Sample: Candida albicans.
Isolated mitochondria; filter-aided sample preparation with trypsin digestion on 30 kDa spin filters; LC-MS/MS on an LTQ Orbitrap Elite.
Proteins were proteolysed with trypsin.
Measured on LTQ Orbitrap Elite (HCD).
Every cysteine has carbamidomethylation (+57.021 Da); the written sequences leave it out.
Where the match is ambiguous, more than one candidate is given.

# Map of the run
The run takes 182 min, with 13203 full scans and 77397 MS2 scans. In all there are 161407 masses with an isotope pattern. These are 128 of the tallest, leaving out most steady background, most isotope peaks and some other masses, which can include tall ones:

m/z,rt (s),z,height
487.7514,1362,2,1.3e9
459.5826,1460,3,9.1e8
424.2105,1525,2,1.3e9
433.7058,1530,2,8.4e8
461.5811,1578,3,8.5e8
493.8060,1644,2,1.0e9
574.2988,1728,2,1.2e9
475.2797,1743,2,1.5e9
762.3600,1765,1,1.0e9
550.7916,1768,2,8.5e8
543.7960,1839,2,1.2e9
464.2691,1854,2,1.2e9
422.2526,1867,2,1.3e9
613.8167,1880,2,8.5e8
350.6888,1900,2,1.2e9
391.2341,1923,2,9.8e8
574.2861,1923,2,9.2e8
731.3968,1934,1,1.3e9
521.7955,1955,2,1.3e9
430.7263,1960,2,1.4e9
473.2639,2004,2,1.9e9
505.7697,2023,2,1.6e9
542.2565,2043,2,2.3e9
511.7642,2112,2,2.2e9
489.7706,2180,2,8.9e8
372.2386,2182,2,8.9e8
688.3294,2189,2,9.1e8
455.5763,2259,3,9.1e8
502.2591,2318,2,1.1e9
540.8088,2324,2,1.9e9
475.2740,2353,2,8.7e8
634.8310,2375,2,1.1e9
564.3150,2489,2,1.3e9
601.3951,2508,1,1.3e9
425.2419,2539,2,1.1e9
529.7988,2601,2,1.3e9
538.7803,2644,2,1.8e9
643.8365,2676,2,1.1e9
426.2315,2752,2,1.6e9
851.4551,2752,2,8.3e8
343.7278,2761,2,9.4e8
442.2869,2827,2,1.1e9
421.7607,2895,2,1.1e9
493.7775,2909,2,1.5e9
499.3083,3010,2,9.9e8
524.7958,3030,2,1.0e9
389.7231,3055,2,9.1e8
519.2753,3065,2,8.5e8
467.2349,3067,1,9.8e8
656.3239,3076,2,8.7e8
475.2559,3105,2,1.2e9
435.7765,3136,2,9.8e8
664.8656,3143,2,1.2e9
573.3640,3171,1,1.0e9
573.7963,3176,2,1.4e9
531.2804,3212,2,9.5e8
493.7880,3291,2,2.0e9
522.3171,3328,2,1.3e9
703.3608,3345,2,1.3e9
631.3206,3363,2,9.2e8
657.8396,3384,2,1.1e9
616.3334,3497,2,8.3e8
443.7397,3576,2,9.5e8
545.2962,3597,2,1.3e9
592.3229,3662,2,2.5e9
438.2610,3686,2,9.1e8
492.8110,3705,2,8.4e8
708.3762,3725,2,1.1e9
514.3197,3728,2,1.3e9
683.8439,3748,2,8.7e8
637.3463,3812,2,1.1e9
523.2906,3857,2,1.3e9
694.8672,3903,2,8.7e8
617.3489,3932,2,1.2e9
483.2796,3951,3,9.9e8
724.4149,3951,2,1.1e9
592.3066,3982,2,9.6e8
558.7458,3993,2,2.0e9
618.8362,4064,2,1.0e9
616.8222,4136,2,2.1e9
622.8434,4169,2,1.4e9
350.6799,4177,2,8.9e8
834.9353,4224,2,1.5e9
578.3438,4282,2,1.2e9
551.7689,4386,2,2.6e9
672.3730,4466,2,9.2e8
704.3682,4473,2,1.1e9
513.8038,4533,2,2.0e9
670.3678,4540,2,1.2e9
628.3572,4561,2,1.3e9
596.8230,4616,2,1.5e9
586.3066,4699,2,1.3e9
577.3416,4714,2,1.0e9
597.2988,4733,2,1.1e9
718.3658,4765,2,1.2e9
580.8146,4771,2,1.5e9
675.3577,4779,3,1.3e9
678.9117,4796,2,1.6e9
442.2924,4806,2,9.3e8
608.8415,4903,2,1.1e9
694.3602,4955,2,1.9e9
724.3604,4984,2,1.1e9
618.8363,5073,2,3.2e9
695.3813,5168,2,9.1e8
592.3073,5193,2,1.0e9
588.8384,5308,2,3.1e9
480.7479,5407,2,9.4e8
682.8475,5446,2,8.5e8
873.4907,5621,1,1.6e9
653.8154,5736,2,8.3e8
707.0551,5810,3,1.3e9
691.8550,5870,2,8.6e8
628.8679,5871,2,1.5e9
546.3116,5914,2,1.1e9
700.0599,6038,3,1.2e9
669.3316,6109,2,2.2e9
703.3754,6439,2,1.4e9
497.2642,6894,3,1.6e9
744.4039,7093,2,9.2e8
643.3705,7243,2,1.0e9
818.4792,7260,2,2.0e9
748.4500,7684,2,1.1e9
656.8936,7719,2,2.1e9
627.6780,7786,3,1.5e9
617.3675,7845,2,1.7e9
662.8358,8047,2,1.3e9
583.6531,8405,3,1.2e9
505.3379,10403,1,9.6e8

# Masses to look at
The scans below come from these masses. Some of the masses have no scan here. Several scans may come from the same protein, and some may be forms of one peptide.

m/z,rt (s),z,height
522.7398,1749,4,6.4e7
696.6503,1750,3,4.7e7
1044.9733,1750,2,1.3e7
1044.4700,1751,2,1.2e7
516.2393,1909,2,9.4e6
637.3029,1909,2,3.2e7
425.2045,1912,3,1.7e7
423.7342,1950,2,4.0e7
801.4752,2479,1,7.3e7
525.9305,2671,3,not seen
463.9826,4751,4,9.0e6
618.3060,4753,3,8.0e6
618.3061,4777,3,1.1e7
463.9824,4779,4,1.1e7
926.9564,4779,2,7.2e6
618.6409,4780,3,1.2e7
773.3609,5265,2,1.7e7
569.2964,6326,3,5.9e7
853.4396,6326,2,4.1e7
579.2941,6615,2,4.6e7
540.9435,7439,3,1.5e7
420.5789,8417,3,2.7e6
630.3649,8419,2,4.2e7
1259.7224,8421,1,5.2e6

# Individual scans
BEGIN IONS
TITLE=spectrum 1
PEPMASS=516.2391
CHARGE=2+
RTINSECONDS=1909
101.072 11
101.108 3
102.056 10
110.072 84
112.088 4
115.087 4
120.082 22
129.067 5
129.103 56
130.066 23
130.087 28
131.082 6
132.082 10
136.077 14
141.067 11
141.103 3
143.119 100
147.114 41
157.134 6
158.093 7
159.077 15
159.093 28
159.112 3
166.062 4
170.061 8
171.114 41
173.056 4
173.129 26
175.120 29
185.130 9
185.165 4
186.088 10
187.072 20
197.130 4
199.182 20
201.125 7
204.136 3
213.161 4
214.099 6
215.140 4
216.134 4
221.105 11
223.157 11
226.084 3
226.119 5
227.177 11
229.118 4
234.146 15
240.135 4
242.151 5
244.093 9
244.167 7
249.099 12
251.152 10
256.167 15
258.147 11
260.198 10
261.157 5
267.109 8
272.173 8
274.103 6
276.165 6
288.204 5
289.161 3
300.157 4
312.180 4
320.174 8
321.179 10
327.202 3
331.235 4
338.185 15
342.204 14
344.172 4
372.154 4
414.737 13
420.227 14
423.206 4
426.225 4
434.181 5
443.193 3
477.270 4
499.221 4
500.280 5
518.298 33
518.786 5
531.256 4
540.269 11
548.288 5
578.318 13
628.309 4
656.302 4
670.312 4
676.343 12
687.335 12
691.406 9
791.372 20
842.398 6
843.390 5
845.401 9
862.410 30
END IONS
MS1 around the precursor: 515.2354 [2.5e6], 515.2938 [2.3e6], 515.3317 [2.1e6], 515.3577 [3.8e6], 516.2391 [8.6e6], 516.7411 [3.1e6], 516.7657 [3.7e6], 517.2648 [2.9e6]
Rank 1: ADGTFNNHR
Confidence: 0.90
Protein: Hxt5p (HXT5, A0A1D8PSH1)
Matched peaks: {"110.07": "imm H", "175.12": "y1", "120.08": "imm F", "187.07": "b2", "159.08": "a2", "687.34": "y5", "540.27": "y4", "845.40": "y7", "244.09": "b3", "158.09": "y1-NH3", "274.10": "internal DGT", "426.23": "y3", "312.18": "y2", "112.09": "imm R-NH3", "344.17": "y5(2+)", "423.21": "y7(2+)", "670.31": "y5-NH3", "226.08": "b3-H2O"}

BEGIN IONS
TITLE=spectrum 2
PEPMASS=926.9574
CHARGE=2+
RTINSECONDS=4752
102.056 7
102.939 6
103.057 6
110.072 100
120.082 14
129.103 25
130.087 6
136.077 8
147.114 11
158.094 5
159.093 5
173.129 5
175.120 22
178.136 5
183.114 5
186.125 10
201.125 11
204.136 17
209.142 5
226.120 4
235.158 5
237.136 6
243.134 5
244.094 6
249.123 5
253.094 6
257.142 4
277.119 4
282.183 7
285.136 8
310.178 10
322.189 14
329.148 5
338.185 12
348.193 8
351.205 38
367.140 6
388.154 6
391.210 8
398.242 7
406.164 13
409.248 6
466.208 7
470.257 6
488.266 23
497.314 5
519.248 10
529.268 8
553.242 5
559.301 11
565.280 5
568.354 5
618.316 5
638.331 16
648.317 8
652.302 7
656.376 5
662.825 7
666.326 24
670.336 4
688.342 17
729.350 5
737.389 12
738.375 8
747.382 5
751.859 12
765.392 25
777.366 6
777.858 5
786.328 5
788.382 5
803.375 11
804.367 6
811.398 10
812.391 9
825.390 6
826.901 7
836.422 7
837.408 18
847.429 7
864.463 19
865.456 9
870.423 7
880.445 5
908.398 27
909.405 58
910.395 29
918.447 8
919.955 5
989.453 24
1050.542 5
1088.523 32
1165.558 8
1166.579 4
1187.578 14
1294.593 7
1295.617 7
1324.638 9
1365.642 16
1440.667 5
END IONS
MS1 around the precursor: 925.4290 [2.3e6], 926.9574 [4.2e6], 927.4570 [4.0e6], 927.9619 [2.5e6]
Rank 1: ISVNDHVVWDEAHFGK
Confidence: 0.99
Protein: Dolichyl-phosphate-mannose--protein mannosyltransferase 2 (PMT2, Q5ADM9)
Matched peaks: {"110.07": "imm H", "351.21": "y3", "1088.52": "y9", "765.39": "b7", "129.10": "y1-H2O", "666.33": "b6", "989.45": "y8", "488.27": "y4", "864.46": "b8", "688.34": "y6", "204.14": "y2", "1365.64": "b12", "638.33": "a6", "120.08": "imm F", "1187.58": "y10", "751.86": "b13(2+)", "147.11": "y1", "803.38": "y7", "201.13": "b2", "559.30": "y5", "186.13": "y2-H2O", "1324.64": "y11", "285.14": "internal HF", "529.27": "b5", "648.32": "b6-H2O", "918.45": "precursor-NH3(2+)", "1165.56": "b10", "826.90": "y14(2+)", "847.43": "b8-NH3", "870.42": "y15(2+)", "466.21": "internal VNDH", "102.06": "imm E", "662.83": "y11(2+)", "282.18": "b3-H2O", "253.09": "internal DH", "367.14": "internal NDH", "130.09": "y1-NH3", "825.39": "b14(2+)", "237.14": "internal HV", "470.26": "y4-H2O", "777.37": "y13(2+)", "173.13": "a2", "1050.54": "b9", "209.14": "internal HV-CO", "747.38": "b7-H2O", "159.09": "imm W", "183.11": "b2-H2O", "329.15": "internal VND", "670.34": "y6-H2O", "257.14": "internal HF-CO"}

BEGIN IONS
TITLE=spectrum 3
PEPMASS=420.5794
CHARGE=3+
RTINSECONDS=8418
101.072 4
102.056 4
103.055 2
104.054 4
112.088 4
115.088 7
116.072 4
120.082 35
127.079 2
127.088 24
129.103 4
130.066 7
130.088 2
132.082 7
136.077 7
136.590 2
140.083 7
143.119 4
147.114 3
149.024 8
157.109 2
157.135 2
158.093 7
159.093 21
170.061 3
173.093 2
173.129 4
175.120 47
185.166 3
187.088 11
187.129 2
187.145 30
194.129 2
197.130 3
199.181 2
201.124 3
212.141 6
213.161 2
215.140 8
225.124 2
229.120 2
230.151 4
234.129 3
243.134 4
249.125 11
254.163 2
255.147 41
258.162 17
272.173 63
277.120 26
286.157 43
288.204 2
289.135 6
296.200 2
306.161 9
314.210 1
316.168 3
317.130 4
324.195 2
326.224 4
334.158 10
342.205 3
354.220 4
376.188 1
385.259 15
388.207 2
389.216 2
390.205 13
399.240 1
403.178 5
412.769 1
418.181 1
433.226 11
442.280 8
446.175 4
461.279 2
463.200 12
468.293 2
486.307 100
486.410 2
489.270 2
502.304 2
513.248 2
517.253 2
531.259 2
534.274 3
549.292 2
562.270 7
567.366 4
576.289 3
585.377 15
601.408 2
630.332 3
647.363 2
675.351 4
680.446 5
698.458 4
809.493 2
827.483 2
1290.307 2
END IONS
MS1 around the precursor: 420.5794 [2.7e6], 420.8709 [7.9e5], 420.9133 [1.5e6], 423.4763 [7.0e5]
Rank 1: VWFELVTIPR
Confidence: 0.99
Protein: Hxt5p (HXT5, A0A1D8PSH1)
Matched peaks: {"486.31": "y4", "272.17": "y2", "175.12": "y1", "286.16": "b2", "255.15": "y2-NH3", "120.08": "imm F", "187.15": "internal TI-CO", "277.12": "internal FE", "159.09": "imm W", "258.16": "a2", "385.26": "y3", "585.38": "y5", "390.21": "internal FEL", "463.20": "internal WFE", "249.13": "internal FE-CO", "433.23": "b3", "334.16": "internal WF", "306.16": "internal WF-CO", "215.14": "internal TI", "158.09": "y1-NH3", "562.27": "b4", "680.45": "y6-H2O", "675.35": "b5", "243.13": "internal EL", "698.46": "y6", "567.37": "y5-H2O", "102.06": "imm E", "112.09": "imm R-NH3", "173.13": "internal VT-CO", "576.29": "internal WFEL", "534.27": "a4", "201.12": "internal VT", "342.21": "internal ELV", "197.13": "internal TI-H2O", "185.17": "internal LV-CO", "809.49": "y7-H2O", "254.16": "y2-H2O", "468.29": "y4-H2O", "489.27": "internal FELV", "324.20": "internal ELV-H2O", "213.16": "internal LV", "157.11": "y1-H2O", "647.36": "a5", "225.12": "internal EL-H2O", "136.59": "y2(2+)", "296.20": "internal LVT-H2O", "314.21": "internal LVT"}

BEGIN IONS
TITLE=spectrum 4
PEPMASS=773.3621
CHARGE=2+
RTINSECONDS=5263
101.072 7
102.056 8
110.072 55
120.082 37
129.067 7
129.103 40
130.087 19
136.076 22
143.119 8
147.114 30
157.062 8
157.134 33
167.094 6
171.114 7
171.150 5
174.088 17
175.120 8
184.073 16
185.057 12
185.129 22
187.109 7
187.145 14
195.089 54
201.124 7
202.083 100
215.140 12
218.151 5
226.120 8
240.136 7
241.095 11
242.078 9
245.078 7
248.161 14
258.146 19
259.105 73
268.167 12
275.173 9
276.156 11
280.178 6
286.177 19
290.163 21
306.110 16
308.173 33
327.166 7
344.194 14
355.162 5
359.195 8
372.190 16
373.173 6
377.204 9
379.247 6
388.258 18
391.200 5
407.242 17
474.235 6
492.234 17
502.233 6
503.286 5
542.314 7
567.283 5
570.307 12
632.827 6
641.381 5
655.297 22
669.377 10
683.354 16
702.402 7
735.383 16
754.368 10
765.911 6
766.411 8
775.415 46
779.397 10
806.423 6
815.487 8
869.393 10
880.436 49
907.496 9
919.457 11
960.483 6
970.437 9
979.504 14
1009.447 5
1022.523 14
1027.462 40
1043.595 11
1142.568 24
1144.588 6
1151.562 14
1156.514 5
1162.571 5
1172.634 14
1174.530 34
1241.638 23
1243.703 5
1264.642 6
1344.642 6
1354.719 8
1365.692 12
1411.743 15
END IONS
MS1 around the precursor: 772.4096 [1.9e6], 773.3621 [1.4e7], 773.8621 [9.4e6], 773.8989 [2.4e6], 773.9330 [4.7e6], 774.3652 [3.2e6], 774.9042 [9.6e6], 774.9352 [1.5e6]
Rank 1: NSGLFGTDVYDETK
Confidence: 0.99
Protein: Hxt5p (HXT5, A0A1D8PSH1)
Matched peaks: {"202.08": "b2", "259.11": "b3", "129.10": "y1-H2O", "1027.46": "y9", "120.08": "imm F", "1174.53": "y10", "147.11": "y1", "136.08": "imm Y", "655.30": "y5", "258.15": "internal SGL", "130.09": "y1-NH3", "174.09": "a2", "492.23": "y4", "372.19": "b4", "184.07": "b2-H2O", "248.16": "y2", "344.19": "a4", "185.06": "b2-NH3", "241.10": "b3-H2O", "869.39": "y7", "754.37": "y6", "242.08": "b3-NH3", "970.44": "y8", "377.20": "y3", "102.06": "imm E", "359.20": "y3-H2O", "240.14": "internal SGL-H2O", "1344.64": "y12", "502.23": "b5-NH3", "373.17": "internal GTDV", "355.16": "b4-NH3", "1156.51": "y10-H2O", "1009.45": "y9-H2O"}

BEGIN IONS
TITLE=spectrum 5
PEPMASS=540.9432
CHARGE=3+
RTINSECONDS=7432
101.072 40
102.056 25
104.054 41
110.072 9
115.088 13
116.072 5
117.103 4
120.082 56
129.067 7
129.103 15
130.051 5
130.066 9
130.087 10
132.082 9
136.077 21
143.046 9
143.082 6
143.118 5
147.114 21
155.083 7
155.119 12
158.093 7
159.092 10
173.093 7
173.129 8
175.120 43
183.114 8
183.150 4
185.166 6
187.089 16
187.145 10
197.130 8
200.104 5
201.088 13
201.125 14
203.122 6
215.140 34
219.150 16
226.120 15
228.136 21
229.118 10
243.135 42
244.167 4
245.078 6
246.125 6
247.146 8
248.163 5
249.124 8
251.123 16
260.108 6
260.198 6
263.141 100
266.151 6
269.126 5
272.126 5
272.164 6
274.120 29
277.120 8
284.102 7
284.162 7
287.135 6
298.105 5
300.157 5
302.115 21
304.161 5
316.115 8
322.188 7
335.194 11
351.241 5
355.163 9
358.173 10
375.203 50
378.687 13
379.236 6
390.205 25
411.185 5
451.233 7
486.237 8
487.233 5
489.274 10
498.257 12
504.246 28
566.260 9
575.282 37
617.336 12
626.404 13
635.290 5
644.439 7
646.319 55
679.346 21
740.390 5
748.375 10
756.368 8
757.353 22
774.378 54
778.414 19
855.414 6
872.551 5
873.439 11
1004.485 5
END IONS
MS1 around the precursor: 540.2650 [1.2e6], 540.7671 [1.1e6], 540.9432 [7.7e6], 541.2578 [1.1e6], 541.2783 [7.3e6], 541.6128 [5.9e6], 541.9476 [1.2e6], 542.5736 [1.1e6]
Rank 1: IEFVQMVQAAEAER
Confidence: 0.99
Protein: Hxt5p (HXT5, A0A1D8PSH1)
Matched peaks: {"120.08": "imm F", "646.32": "y6", "774.38": "y7", "375.20": "y3", "175.12": "y1", "243.14": "b2", "104.05": "imm M", "101.07": "imm Q", "575.28": "y5", "215.14": "a2", "504.25": "y4", "390.21": "b3", "102.06": "imm E", "757.35": "y7-NH3", "228.14": "internal VQ", "219.15": "internal FV-CO", "115.09": "internal AA-CO", "201.09": "internal AE", "378.69": "y7-H2O(2+)", "617.34": "b5", "358.17": "y3-NH3", "489.27": "b4", "748.38": "b6", "249.12": "internal EF-CO", "247.15": "internal FV", "486.24": "y4-H2O", "277.12": "internal EF", "756.37": "y7-H2O", "158.09": "y1-NH3", "173.09": "internal AE-CO", "287.14": "y2-NH3", "260.11": "internal QM", "143.08": "internal AA", "1004.49": "y9", "272.13": "internal AAE", "487.23": "internal QMVQ", "304.16": "y2", "200.10": "internal QA"}

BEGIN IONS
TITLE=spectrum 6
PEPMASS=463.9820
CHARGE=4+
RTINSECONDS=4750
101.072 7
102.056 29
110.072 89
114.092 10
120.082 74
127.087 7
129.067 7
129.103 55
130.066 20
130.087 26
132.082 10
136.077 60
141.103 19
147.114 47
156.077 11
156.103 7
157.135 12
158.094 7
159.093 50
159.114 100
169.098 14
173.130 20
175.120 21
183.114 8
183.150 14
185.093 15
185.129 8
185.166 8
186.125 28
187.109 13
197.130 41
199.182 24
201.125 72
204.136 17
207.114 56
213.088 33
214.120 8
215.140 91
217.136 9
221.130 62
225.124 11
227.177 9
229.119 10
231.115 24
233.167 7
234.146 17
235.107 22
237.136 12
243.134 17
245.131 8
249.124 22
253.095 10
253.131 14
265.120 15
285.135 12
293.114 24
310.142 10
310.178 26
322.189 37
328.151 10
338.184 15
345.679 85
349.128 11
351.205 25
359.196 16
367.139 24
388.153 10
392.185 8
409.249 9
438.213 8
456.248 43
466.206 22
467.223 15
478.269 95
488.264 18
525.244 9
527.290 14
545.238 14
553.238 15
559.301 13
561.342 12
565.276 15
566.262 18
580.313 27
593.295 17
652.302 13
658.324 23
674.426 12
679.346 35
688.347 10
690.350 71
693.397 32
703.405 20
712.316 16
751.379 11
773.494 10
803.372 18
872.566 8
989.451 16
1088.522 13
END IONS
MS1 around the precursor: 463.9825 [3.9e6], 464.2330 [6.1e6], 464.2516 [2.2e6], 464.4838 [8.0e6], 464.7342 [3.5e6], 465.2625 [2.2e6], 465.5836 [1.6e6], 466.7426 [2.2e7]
Same neutral mass as scan 2, at another charge and at about the same time. Shared peaks include scan 2's y2, y3, y4, y5, y6, y7, y8 and y9.
Rank 1: ISVNDHVVWDEAHFGK
Confidence: 0.99
Protein: Dolichyl-phosphate-mannose--protein mannosyltransferase 2 (PMT2, Q5ADM9)
Matched peaks: {"110.07": "imm H", "120.08": "imm F", "201.13": "b2", "129.10": "y1-H2O", "159.09": "imm W", "147.11": "y1", "102.06": "imm E", "186.13": "y2-H2O", "130.09": "y1-NH3", "351.21": "y3", "367.14": "internal NDH", "466.21": "internal VNDH", "173.13": "a2", "488.26": "y4", "803.37": "y7", "204.14": "y2", "989.45": "y8", "187.11": "y2-NH3", "559.30": "y5", "1088.52": "y9", "688.35": "y6", "183.11": "b2-H2O"}

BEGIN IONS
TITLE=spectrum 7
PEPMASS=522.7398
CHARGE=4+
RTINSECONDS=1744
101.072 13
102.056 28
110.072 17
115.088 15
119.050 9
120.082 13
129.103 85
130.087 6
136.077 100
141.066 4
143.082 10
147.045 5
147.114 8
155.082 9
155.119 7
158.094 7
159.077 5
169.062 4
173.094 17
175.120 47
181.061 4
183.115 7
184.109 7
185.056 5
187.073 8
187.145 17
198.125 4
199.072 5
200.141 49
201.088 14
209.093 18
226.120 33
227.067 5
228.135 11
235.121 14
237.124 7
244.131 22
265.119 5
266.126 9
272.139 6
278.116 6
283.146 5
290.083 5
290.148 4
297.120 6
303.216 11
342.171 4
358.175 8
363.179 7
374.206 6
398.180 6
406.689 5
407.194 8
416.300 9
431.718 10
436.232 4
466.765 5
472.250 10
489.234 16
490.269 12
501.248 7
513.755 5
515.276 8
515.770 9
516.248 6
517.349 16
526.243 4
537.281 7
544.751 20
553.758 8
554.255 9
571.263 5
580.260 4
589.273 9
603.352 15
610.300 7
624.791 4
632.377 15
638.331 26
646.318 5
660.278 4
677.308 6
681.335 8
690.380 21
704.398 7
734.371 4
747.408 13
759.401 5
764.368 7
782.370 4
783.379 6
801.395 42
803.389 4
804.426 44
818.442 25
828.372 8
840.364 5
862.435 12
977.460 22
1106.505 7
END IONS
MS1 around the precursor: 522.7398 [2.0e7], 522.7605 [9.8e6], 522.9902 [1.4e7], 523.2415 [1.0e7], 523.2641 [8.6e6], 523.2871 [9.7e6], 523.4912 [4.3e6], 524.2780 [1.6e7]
Rank 1: YPHQQGEAAEDDDDTLKR
Confidence: 0.99
Protein: Dolichyl-phosphate-mannose--protein mannosyltransferase 2 (PMT2, Q5ADM9)
Matched peaks: {"136.08": "imm Y", "200.14": "y3-NH3(2+)", "175.12": "y1", "102.06": "imm E", "977.46": "y8", "544.75": "y9-H2O(2+)", "110.07": "imm H", "489.23": "y8(2+)", "517.35": "y4", "632.38": "y5", "747.41": "y6", "101.07": "imm Q", "862.44": "y7", "303.22": "y2", "431.72": "y7(2+)", "416.30": "y3", "554.26": "y9(2+) 13C", "589.27": "y10(2+)", "553.76": "y9(2+)", "158.09": "y1-NH3", "363.18": "internal PHQ", "1106.51": "y9", "374.21": "y6(2+)", "677.31": "internal PHQQGE", "398.18": "b3", "840.36": "b7", "526.24": "b4", "624.79": "y11(2+)"}

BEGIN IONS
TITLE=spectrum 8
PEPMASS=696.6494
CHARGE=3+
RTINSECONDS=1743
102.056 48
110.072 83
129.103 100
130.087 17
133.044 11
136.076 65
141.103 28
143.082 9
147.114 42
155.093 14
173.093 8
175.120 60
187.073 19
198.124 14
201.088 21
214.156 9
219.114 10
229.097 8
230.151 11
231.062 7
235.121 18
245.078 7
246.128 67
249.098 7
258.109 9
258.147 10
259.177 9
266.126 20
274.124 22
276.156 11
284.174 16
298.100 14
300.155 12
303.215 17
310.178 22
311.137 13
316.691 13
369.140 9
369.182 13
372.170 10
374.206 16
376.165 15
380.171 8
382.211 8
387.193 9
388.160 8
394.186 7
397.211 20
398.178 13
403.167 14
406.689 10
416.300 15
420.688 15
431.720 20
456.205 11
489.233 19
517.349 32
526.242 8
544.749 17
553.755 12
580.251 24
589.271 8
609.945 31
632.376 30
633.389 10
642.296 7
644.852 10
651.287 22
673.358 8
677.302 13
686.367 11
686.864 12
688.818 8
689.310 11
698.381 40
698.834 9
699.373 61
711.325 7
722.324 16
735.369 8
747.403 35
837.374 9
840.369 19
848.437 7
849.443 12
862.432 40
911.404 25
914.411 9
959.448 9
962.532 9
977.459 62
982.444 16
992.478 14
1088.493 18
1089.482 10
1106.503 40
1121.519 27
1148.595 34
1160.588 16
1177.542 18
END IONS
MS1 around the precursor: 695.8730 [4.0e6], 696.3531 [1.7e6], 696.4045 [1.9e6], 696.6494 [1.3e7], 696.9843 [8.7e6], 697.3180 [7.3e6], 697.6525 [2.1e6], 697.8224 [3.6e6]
The same neutral mass as scan 7, in a different charge state and at about the same time. Shared peaks include that scan's y6(2+), y7, y7(2+), y8, y8(2+), y9, y9(2+) and y10(2+).
Rank 1: YPHQQGEAAEDDDDTLKR
Confidence: 0.99
Protein: Dolichyl-phosphate-mannose--protein mannosyltransferase 2 (PMT2, Q5ADM9)
Matched peaks: {"110.07": "imm H", "136.08": "imm Y", "977.46": "y8", "175.12": "y1", "102.06": "imm E", "862.43": "y7", "1106.50": "y9", "747.40": "y6", "517.35": "y4", "609.95": "y16(3+)", "632.38": "y5", "911.40": "b8", "201.09": "internal EA", "431.72": "y7(2+)", "266.13": "internal HQ", "840.37": "b7", "187.07": "internal GE", "489.23": "y8(2+)", "1177.54": "y10", "1088.49": "y9-H2O", "235.12": "internal PH", "303.22": "y2", "544.75": "y9-H2O(2+)", "982.44": "b9", "374.21": "y6(2+)", "420.69": "b7(2+)", "416.30": "y3", "316.69": "y5(2+)", "677.30": "internal PHQQGE", "553.76": "y9(2+)", "456.21": "b8(2+)", "689.31": "y12(2+)", "1089.48": "y9-NH3", "837.37": "y15-NH3(2+)", "258.11": "internal GEA", "914.41": "y16(2+)", "259.18": "y4(2+)", "143.08": "internal AA", "959.45": "y8-H2O", "589.27": "y10(2+)", "173.09": "internal EA-CO", "526.24": "b4", "380.17": "b3-H2O", "711.33": "b6", "642.30": "y17(3+)", "231.06": "internal DD", "245.08": "internal ED", "394.19": "internal HQQ"}

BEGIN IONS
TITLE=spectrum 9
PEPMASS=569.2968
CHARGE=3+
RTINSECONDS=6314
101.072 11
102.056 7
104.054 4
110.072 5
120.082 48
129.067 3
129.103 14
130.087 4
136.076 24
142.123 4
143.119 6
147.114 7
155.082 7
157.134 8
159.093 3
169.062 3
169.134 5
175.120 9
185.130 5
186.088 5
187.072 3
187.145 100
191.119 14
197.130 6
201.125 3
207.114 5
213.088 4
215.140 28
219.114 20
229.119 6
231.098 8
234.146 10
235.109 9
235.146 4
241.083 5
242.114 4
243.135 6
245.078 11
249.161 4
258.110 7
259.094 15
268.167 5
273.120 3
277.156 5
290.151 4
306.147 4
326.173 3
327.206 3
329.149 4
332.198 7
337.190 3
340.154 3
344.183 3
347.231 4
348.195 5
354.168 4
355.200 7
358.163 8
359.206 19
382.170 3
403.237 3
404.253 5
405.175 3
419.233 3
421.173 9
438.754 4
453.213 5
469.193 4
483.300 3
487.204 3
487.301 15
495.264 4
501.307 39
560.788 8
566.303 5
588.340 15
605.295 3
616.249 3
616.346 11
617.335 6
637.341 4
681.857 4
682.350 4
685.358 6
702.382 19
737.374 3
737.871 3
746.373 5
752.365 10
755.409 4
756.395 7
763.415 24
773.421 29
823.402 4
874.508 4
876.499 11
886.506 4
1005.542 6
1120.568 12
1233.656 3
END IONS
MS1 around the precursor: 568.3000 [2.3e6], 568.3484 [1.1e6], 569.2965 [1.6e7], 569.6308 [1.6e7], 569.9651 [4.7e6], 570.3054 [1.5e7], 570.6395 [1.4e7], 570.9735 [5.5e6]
Rank 1: TLEEIDEIFEKPSR
Confidence: 0.99
Protein: Hxt5p (HXT5, A0A1D8PSH1)
Matched peaks: {"187.15": "a2", "120.08": "imm F", "215.14": "b2", "763.42": "y6", "359.21": "y3", "487.30": "y4", "1120.57": "y9", "616.35": "y5", "876.50": "y7", "175.12": "y1", "358.16": "internal EID", "560.79": "y9(2+)", "102.06": "imm E", "355.20": "internal EKP", "197.13": "b2-H2O", "617.34": "y10(2+)", "1005.54": "y8", "746.37": "y12(2+)", "438.75": "y7(2+)", "681.86": "y11(2+)", "344.18": "b3", "487.20": "internal EEID", "1233.66": "y10", "737.87": "y12-H2O(2+) 13C", "737.37": "y12-H2O(2+)", "340.15": "internal EID-H2O", "326.17": "b3-H2O", "337.19": "internal EKP-H2O"}

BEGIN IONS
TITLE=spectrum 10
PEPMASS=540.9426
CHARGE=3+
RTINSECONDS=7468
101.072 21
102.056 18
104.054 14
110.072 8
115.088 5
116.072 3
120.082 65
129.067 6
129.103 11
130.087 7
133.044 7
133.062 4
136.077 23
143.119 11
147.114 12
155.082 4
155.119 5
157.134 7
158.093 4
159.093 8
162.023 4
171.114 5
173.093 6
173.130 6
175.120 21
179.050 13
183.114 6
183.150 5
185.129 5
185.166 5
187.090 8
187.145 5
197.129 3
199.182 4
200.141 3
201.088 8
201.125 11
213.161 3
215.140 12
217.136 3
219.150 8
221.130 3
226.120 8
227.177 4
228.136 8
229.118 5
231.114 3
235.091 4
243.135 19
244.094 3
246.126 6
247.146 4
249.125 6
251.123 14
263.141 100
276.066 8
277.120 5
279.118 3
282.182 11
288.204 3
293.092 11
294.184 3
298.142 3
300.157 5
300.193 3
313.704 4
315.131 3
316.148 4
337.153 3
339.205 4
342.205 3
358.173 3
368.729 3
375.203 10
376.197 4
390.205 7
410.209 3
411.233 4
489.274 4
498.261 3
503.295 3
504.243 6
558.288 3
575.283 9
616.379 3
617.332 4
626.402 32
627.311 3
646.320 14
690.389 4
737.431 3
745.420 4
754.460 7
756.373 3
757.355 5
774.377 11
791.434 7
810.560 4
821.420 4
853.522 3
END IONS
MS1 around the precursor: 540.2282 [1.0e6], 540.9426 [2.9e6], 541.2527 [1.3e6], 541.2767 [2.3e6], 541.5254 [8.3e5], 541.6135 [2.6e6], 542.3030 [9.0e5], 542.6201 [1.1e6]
Same precursor as scan 5. Recurring here: that scan's b4, b5, y1, y3, y4, y5, y6 and y7.
Rank 1: IEFVQMVQAAEAER
Confidence: 0.99
Protein: Hxt5p (HXT5, A0A1D8PSH1)
Matched peaks: {"120.08": "imm F", "101.07": "imm Q", "175.12": "y1", "243.14": "b2", "102.06": "imm E", "104.05": "imm M", "646.32": "y6", "215.14": "a2", "774.38": "y7", "375.20": "y3", "575.28": "y5", "390.21": "b3", "504.24": "y4", "757.36": "y7-NH3", "158.09": "y1-NH3", "489.27": "b4", "617.33": "b5", "358.17": "y3-NH3", "756.37": "y7-H2O"}

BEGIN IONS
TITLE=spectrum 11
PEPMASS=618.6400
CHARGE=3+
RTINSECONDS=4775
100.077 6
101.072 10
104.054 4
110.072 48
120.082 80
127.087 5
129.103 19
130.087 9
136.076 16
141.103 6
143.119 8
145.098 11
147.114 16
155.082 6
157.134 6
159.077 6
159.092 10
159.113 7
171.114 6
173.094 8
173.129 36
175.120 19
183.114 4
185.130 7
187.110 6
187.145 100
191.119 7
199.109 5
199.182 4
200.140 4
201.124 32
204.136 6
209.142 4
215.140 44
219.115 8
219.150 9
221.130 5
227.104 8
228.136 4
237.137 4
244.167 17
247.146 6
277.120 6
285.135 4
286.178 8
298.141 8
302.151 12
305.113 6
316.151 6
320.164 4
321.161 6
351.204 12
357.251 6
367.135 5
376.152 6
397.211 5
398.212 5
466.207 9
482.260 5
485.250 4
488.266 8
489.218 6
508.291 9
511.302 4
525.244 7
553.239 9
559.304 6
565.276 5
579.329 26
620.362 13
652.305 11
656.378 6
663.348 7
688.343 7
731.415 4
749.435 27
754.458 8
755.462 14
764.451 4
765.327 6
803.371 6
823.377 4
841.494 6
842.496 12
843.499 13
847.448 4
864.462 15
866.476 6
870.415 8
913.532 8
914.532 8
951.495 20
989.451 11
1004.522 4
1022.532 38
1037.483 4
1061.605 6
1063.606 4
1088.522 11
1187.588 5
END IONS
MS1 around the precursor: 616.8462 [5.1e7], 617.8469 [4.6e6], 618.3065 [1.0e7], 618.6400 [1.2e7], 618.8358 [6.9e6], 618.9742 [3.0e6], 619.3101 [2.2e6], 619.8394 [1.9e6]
Rank 1: ISVNDHVVWDEAHFGK isolated at M+1
Confidence: 0.99
Protein: Dolichyl-phosphate-mannose--protein mannosyltransferase 2 (PMT2, Q5ADM9)
Matched peaks: {"120.08": "imm F", "110.07": "imm H", "173.13": "a2", "201.12": "b2", "129.10": "y1-H2O", "147.11": "y1", "864.46": "b8", "351.20": "y3", "1088.52": "y9", "989.45": "y8", "159.09": "imm W", "466.21": "internal VNDH", "130.09": "y1-NH3", "870.42": "y15(2+)", "488.27": "y4", "688.34": "y6", "204.14": "y2", "187.11": "y2-NH3", "803.37": "y7", "559.30": "y5", "397.21": "b4-NH3", "367.14": "internal NDH", "1187.59": "y10", "183.11": "b2-H2O"}

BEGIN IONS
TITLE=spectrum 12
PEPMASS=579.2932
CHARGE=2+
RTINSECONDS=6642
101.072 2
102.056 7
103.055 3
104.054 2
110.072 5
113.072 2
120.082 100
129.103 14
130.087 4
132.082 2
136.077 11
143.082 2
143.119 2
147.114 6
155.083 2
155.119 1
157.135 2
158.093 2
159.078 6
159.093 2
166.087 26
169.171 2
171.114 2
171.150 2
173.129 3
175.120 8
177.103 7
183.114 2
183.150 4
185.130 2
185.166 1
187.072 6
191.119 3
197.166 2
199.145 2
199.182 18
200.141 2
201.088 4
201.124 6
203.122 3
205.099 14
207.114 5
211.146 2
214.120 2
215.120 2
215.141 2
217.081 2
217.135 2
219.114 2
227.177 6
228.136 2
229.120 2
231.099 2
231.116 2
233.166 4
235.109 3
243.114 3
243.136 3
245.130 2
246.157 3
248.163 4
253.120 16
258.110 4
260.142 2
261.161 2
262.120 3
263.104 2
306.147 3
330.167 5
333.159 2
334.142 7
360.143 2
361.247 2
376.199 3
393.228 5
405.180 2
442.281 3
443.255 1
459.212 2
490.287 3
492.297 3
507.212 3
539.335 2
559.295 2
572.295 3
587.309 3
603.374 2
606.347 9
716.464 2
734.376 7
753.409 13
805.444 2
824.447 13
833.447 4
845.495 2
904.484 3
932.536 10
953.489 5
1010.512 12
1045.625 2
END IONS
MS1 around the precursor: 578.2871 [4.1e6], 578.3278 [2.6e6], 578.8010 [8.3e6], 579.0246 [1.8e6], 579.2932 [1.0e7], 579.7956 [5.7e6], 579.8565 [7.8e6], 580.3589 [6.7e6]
Rank 1: FGEAFNVFAR
Confidence: 0.99
Protein: Hxt5p (HXT5, A0A1D8PSH1)
Matched peaks: {"120.08": "imm F", "205.10": "b2", "824.45": "y7", "753.41": "y6", "1010.51": "y9", "175.12": "y1", "102.06": "imm E", "334.14": "b3", "177.10": "a2", "159.08": "internal GE-CO", "187.07": "internal GE", "393.23": "y3", "953.49": "y8", "258.11": "internal GEA", "201.09": "internal EA", "191.12": "internal AF-CO", "492.30": "y4", "376.20": "y3-NH3", "262.12": "internal FN", "306.15": "a3", "246.16": "y2", "219.11": "internal AF", "214.12": "internal NV", "333.16": "internal AFN", "158.09": "y1-NH3", "405.18": "b4"}
Probable co-eluting peptide: ILSELIEITK, 2+, precursor 579.86. Ions: y1 147.11, b2 227.18, y2 248.16, y3 361.25, b4 443.26, y4 490.29, y5 603.37, y6 716.46, y8 932.54, y9 1045.63

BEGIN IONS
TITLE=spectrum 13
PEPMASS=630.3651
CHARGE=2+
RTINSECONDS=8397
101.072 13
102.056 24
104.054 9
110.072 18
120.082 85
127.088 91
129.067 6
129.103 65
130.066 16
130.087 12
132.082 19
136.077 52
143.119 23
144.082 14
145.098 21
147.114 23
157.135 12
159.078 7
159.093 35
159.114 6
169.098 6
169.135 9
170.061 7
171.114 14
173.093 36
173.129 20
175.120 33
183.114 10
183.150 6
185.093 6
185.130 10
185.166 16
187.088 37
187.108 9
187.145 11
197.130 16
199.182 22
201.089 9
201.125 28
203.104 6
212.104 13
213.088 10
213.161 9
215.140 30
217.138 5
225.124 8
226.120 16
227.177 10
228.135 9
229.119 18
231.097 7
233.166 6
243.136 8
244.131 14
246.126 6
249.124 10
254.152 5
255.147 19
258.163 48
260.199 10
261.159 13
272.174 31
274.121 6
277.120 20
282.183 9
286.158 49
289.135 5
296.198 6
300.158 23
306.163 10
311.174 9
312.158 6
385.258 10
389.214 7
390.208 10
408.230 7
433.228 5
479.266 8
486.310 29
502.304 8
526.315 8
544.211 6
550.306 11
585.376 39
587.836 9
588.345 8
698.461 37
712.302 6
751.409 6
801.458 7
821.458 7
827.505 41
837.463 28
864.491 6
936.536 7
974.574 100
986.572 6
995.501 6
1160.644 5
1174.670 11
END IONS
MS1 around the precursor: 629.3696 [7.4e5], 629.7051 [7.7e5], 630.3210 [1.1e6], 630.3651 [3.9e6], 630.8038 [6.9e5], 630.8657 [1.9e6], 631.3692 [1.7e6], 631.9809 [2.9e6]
Same neutral mass as scan 3, at another charge and at about the same time. The peaks in common include scan 3's b2, b3, y1, y2, y3, y4, y5 and y6.
Rank 1: VWFELVTIPR
Confidence: 0.99
Protein: Hxt5p (HXT5, A0A1D8PSH1)
Matched peaks: {"974.57": "y8", "120.08": "imm F", "286.16": "b2", "258.16": "a2", "827.51": "y7", "585.38": "y5", "698.46": "y6", "159.09": "imm W", "175.12": "y1", "272.17": "y2", "486.31": "y4", "102.06": "imm E", "255.15": "y2-NH3", "385.26": "y3", "390.21": "internal FEL", "1160.64": "y9", "433.23": "b3"}

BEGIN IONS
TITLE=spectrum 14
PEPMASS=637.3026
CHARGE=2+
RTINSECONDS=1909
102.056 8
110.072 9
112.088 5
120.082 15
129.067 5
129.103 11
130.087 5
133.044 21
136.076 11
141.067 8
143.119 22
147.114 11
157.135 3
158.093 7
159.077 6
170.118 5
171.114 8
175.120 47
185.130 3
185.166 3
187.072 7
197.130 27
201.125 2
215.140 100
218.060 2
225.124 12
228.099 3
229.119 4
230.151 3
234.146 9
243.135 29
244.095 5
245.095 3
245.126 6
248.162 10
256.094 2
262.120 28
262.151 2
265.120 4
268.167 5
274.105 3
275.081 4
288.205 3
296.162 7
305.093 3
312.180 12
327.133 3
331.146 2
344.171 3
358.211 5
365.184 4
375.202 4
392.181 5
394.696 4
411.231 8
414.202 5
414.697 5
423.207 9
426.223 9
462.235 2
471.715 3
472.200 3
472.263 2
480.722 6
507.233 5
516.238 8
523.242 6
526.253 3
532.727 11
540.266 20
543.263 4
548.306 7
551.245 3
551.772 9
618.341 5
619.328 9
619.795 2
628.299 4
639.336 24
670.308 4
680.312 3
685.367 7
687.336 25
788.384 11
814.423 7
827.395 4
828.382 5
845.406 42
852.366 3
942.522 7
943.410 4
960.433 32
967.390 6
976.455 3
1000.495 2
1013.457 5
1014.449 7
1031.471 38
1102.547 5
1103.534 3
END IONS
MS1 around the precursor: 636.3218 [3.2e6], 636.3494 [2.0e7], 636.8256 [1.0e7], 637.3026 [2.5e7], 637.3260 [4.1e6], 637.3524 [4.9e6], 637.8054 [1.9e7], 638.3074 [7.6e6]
Compared with scan 1, this peptide measures about 242.13 Da heavier. The two peak together, so the shorter may have broken off the longer in the ion source. Recurring here: scan 1's y1, y2, y3, y4, y5, y5(2+), y7 and y7(2+).
Rank 1: ELADGTFNNHR
Confidence: 0.99
Protein: Hxt5p (HXT5, A0A1D8PSH1)
Matched peaks: {"215.14": "a2", "175.12": "y1", "845.41": "y7", "1031.47": "y9", "960.43": "y8", "243.14": "b2", "262.12": "internal FN", "687.34": "y5", "540.27": "y4", "120.08": "imm F", "312.18": "y2", "225.12": "b2-H2O", "788.38": "y6", "423.21": "y7(2+)", "426.22": "y3", "110.07": "imm H", "516.24": "y9(2+)", "102.06": "a1", "141.07": "internal GT-H2O", "187.07": "internal AD", "1014.45": "y9-NH3", "296.16": "b3-H2O", "158.09": "y1-NH3", "480.72": "y8(2+)", "523.24": "y4-NH3", "159.08": "internal GT", "112.09": "imm R-NH3", "828.38": "y7-NH3", "414.20": "y7-H2O(2+)", "414.70": "y7-NH3(2+)", "507.23": "y9-H2O(2+)", "1013.46": "y9-H2O", "244.10": "internal ADG", "943.41": "y8-NH3", "628.30": "precursor-H2O(2+)", "394.70": "y6(2+)", "827.40": "y7-H2O", "670.31": "y5-NH3", "344.17": "y5(2+)", "185.13": "internal LA", "157.14": "internal LA-CO", "471.72": "y8-H2O(2+)", "274.11": "internal DGT", "256.09": "internal DGT-H2O"}

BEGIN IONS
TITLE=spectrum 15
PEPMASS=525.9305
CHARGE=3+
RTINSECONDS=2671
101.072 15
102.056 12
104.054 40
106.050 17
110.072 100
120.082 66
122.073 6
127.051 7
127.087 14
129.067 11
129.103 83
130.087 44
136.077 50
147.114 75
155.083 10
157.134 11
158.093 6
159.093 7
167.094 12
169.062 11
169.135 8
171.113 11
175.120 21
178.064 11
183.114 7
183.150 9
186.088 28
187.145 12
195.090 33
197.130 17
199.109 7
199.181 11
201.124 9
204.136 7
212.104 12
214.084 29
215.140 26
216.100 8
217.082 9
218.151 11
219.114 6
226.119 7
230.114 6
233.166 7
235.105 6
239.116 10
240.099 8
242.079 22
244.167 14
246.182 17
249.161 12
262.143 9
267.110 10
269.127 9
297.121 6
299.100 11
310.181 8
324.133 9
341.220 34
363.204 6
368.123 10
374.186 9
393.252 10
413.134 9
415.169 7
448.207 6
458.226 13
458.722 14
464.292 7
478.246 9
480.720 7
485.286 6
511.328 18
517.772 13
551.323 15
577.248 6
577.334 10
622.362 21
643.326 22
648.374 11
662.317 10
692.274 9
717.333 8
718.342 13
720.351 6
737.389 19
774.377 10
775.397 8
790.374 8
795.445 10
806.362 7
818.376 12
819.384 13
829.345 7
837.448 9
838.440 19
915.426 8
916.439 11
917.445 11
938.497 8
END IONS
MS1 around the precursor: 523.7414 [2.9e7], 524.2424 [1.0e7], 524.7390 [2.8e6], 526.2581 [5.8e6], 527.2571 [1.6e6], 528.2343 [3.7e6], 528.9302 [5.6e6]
Rank 1: HEFYHDVHPPLGK
Confidence: 0.65
Protein: Dolichyl-phosphate-mannose--protein mannosyltransferase 2 (PMT2, Q5ADM9), if the peptide is right
Matched peaks: {"110.07": "imm H", "129.10": "y1-H2O", "147.11": "y1", "120.08": "imm F", "136.08": "imm Y", "130.09": "y1-NH3", "511.33": "y5", "102.06": "imm E", "239.12": "a2", "267.11": "b2", "204.14": "y2", "415.17": "b6(2+)", "577.25": "b4"}

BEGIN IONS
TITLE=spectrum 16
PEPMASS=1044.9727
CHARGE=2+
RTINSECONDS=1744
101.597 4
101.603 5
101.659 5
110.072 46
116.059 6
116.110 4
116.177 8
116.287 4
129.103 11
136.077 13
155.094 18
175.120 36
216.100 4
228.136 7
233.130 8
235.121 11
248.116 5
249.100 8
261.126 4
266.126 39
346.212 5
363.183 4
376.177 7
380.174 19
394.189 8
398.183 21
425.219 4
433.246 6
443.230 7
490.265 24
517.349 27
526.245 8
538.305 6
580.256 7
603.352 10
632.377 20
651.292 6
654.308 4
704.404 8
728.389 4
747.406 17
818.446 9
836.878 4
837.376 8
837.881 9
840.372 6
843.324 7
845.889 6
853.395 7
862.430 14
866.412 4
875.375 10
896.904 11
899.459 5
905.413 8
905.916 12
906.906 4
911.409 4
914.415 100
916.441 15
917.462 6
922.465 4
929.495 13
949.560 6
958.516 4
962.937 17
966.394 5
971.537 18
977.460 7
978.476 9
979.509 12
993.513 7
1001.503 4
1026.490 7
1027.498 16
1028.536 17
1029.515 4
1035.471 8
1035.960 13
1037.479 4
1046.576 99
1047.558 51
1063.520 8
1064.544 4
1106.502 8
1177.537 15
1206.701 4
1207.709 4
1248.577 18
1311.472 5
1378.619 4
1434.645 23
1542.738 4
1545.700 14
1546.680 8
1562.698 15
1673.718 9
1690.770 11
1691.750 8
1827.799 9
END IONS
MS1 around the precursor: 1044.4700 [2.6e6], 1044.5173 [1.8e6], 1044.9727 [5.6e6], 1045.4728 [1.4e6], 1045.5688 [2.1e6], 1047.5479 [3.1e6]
Rank 1: YPHQQGEAAEDDDDTLKR isolated at M+1
Confidence: 0.99
Protein: Dolichyl-phosphate-mannose--protein mannosyltransferase 2 (PMT2, Q5ADM9)
Matched peaks: {"914.42": "y16(2+)", "110.07": "imm H", "266.13": "internal HQ", "175.12": "y1", "517.35": "y4", "1434.65": "y13", "398.18": "b3", "632.38": "y5", "380.17": "b3-H2O", "1248.58": "y11", "962.94": "y17(2+)", "747.41": "y6", "1562.70": "y14", "1177.54": "y10", "1545.70": "y14-NH3", "862.43": "y7", "1035.96": "precursor-NH3(2+)", "136.08": "imm Y", "905.92": "y16-NH3(2+)", "235.12": "internal PH", "1690.77": "y15", "837.88": "y15-NH3(2+) 13C", "1673.72": "y15-NH3", "1827.80": "y16", "233.13": "a2", "1035.47": "precursor-H2O(2+)", "837.38": "y15-NH3(2+)", "1106.50": "y9", "905.41": "y16-H2O(2+)", "526.25": "b4", "394.19": "internal HQQ", "977.46": "y8", "840.37": "b7", "845.89": "y15(2+)", "654.31": "b5", "363.18": "internal PHQ", "261.13": "b2", "836.88": "y15-H2O(2+)", "911.41": "b8"}

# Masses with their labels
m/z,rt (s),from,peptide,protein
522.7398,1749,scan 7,YPHQQGEAAEDDDDTLKR,PMT2
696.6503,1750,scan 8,YPHQQGEAAEDDDDTLKR,PMT2
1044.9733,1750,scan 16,YPHQQGEAAEDDDDTLKR isolated at M+1,PMT2
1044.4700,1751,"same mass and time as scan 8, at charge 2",YPHQQGEAAEDDDDTLKR,PMT2
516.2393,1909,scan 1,ADGTFNNHR,HXT5
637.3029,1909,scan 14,ELADGTFNNHR,HXT5
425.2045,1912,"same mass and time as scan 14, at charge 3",ELADGTFNNHR,HXT5
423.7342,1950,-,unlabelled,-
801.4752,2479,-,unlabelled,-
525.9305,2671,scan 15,HEFYHDVHPPLGK (uncertain),"PMT2, if the peptide is right"
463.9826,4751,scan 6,ISVNDHVVWDEAHFGK,PMT2
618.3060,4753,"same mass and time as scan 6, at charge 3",ISVNDHVVWDEAHFGK,PMT2
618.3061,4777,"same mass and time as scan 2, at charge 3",ISVNDHVVWDEAHFGK,PMT2
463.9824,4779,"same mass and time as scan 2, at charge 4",ISVNDHVVWDEAHFGK,PMT2
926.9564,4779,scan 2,ISVNDHVVWDEAHFGK,PMT2
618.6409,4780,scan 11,ISVNDHVVWDEAHFGK isolated at M+1,PMT2
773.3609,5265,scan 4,NSGLFGTDVYDETK,HXT5
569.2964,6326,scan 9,TLEEIDEIFEKPSR,HXT5
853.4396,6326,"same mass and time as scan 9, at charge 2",TLEEIDEIFEKPSR,HXT5
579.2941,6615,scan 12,FGEAFNVFAR,HXT5
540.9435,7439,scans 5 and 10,IEFVQMVQAAEAER,HXT5
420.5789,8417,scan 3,VWFELVTIPR,HXT5
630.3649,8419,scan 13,VWFELVTIPR,HXT5
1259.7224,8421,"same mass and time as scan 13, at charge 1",VWFELVTIPR,HXT5

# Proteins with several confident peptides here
- Scans 1, 3, 4, 5, 9, 10, 12, 13 and 14: 7 peptides of Hxt5p (HXT5, A0A1D8PSH1). These scans cover residues 9-22, 172-182, 284-293, 304-317, 328-337 and 533-546 of its 562 residues.
- Scans 2, 6, 7, 8, 11 and 16: 2 peptides of Dolichyl-phosphate-mannose--protein mannosyltransferase 2 (PMT2, Q5ADM9). These scans cover residues 30-47 and 84-99 of its 769 residues. Scan 15 may belong here too.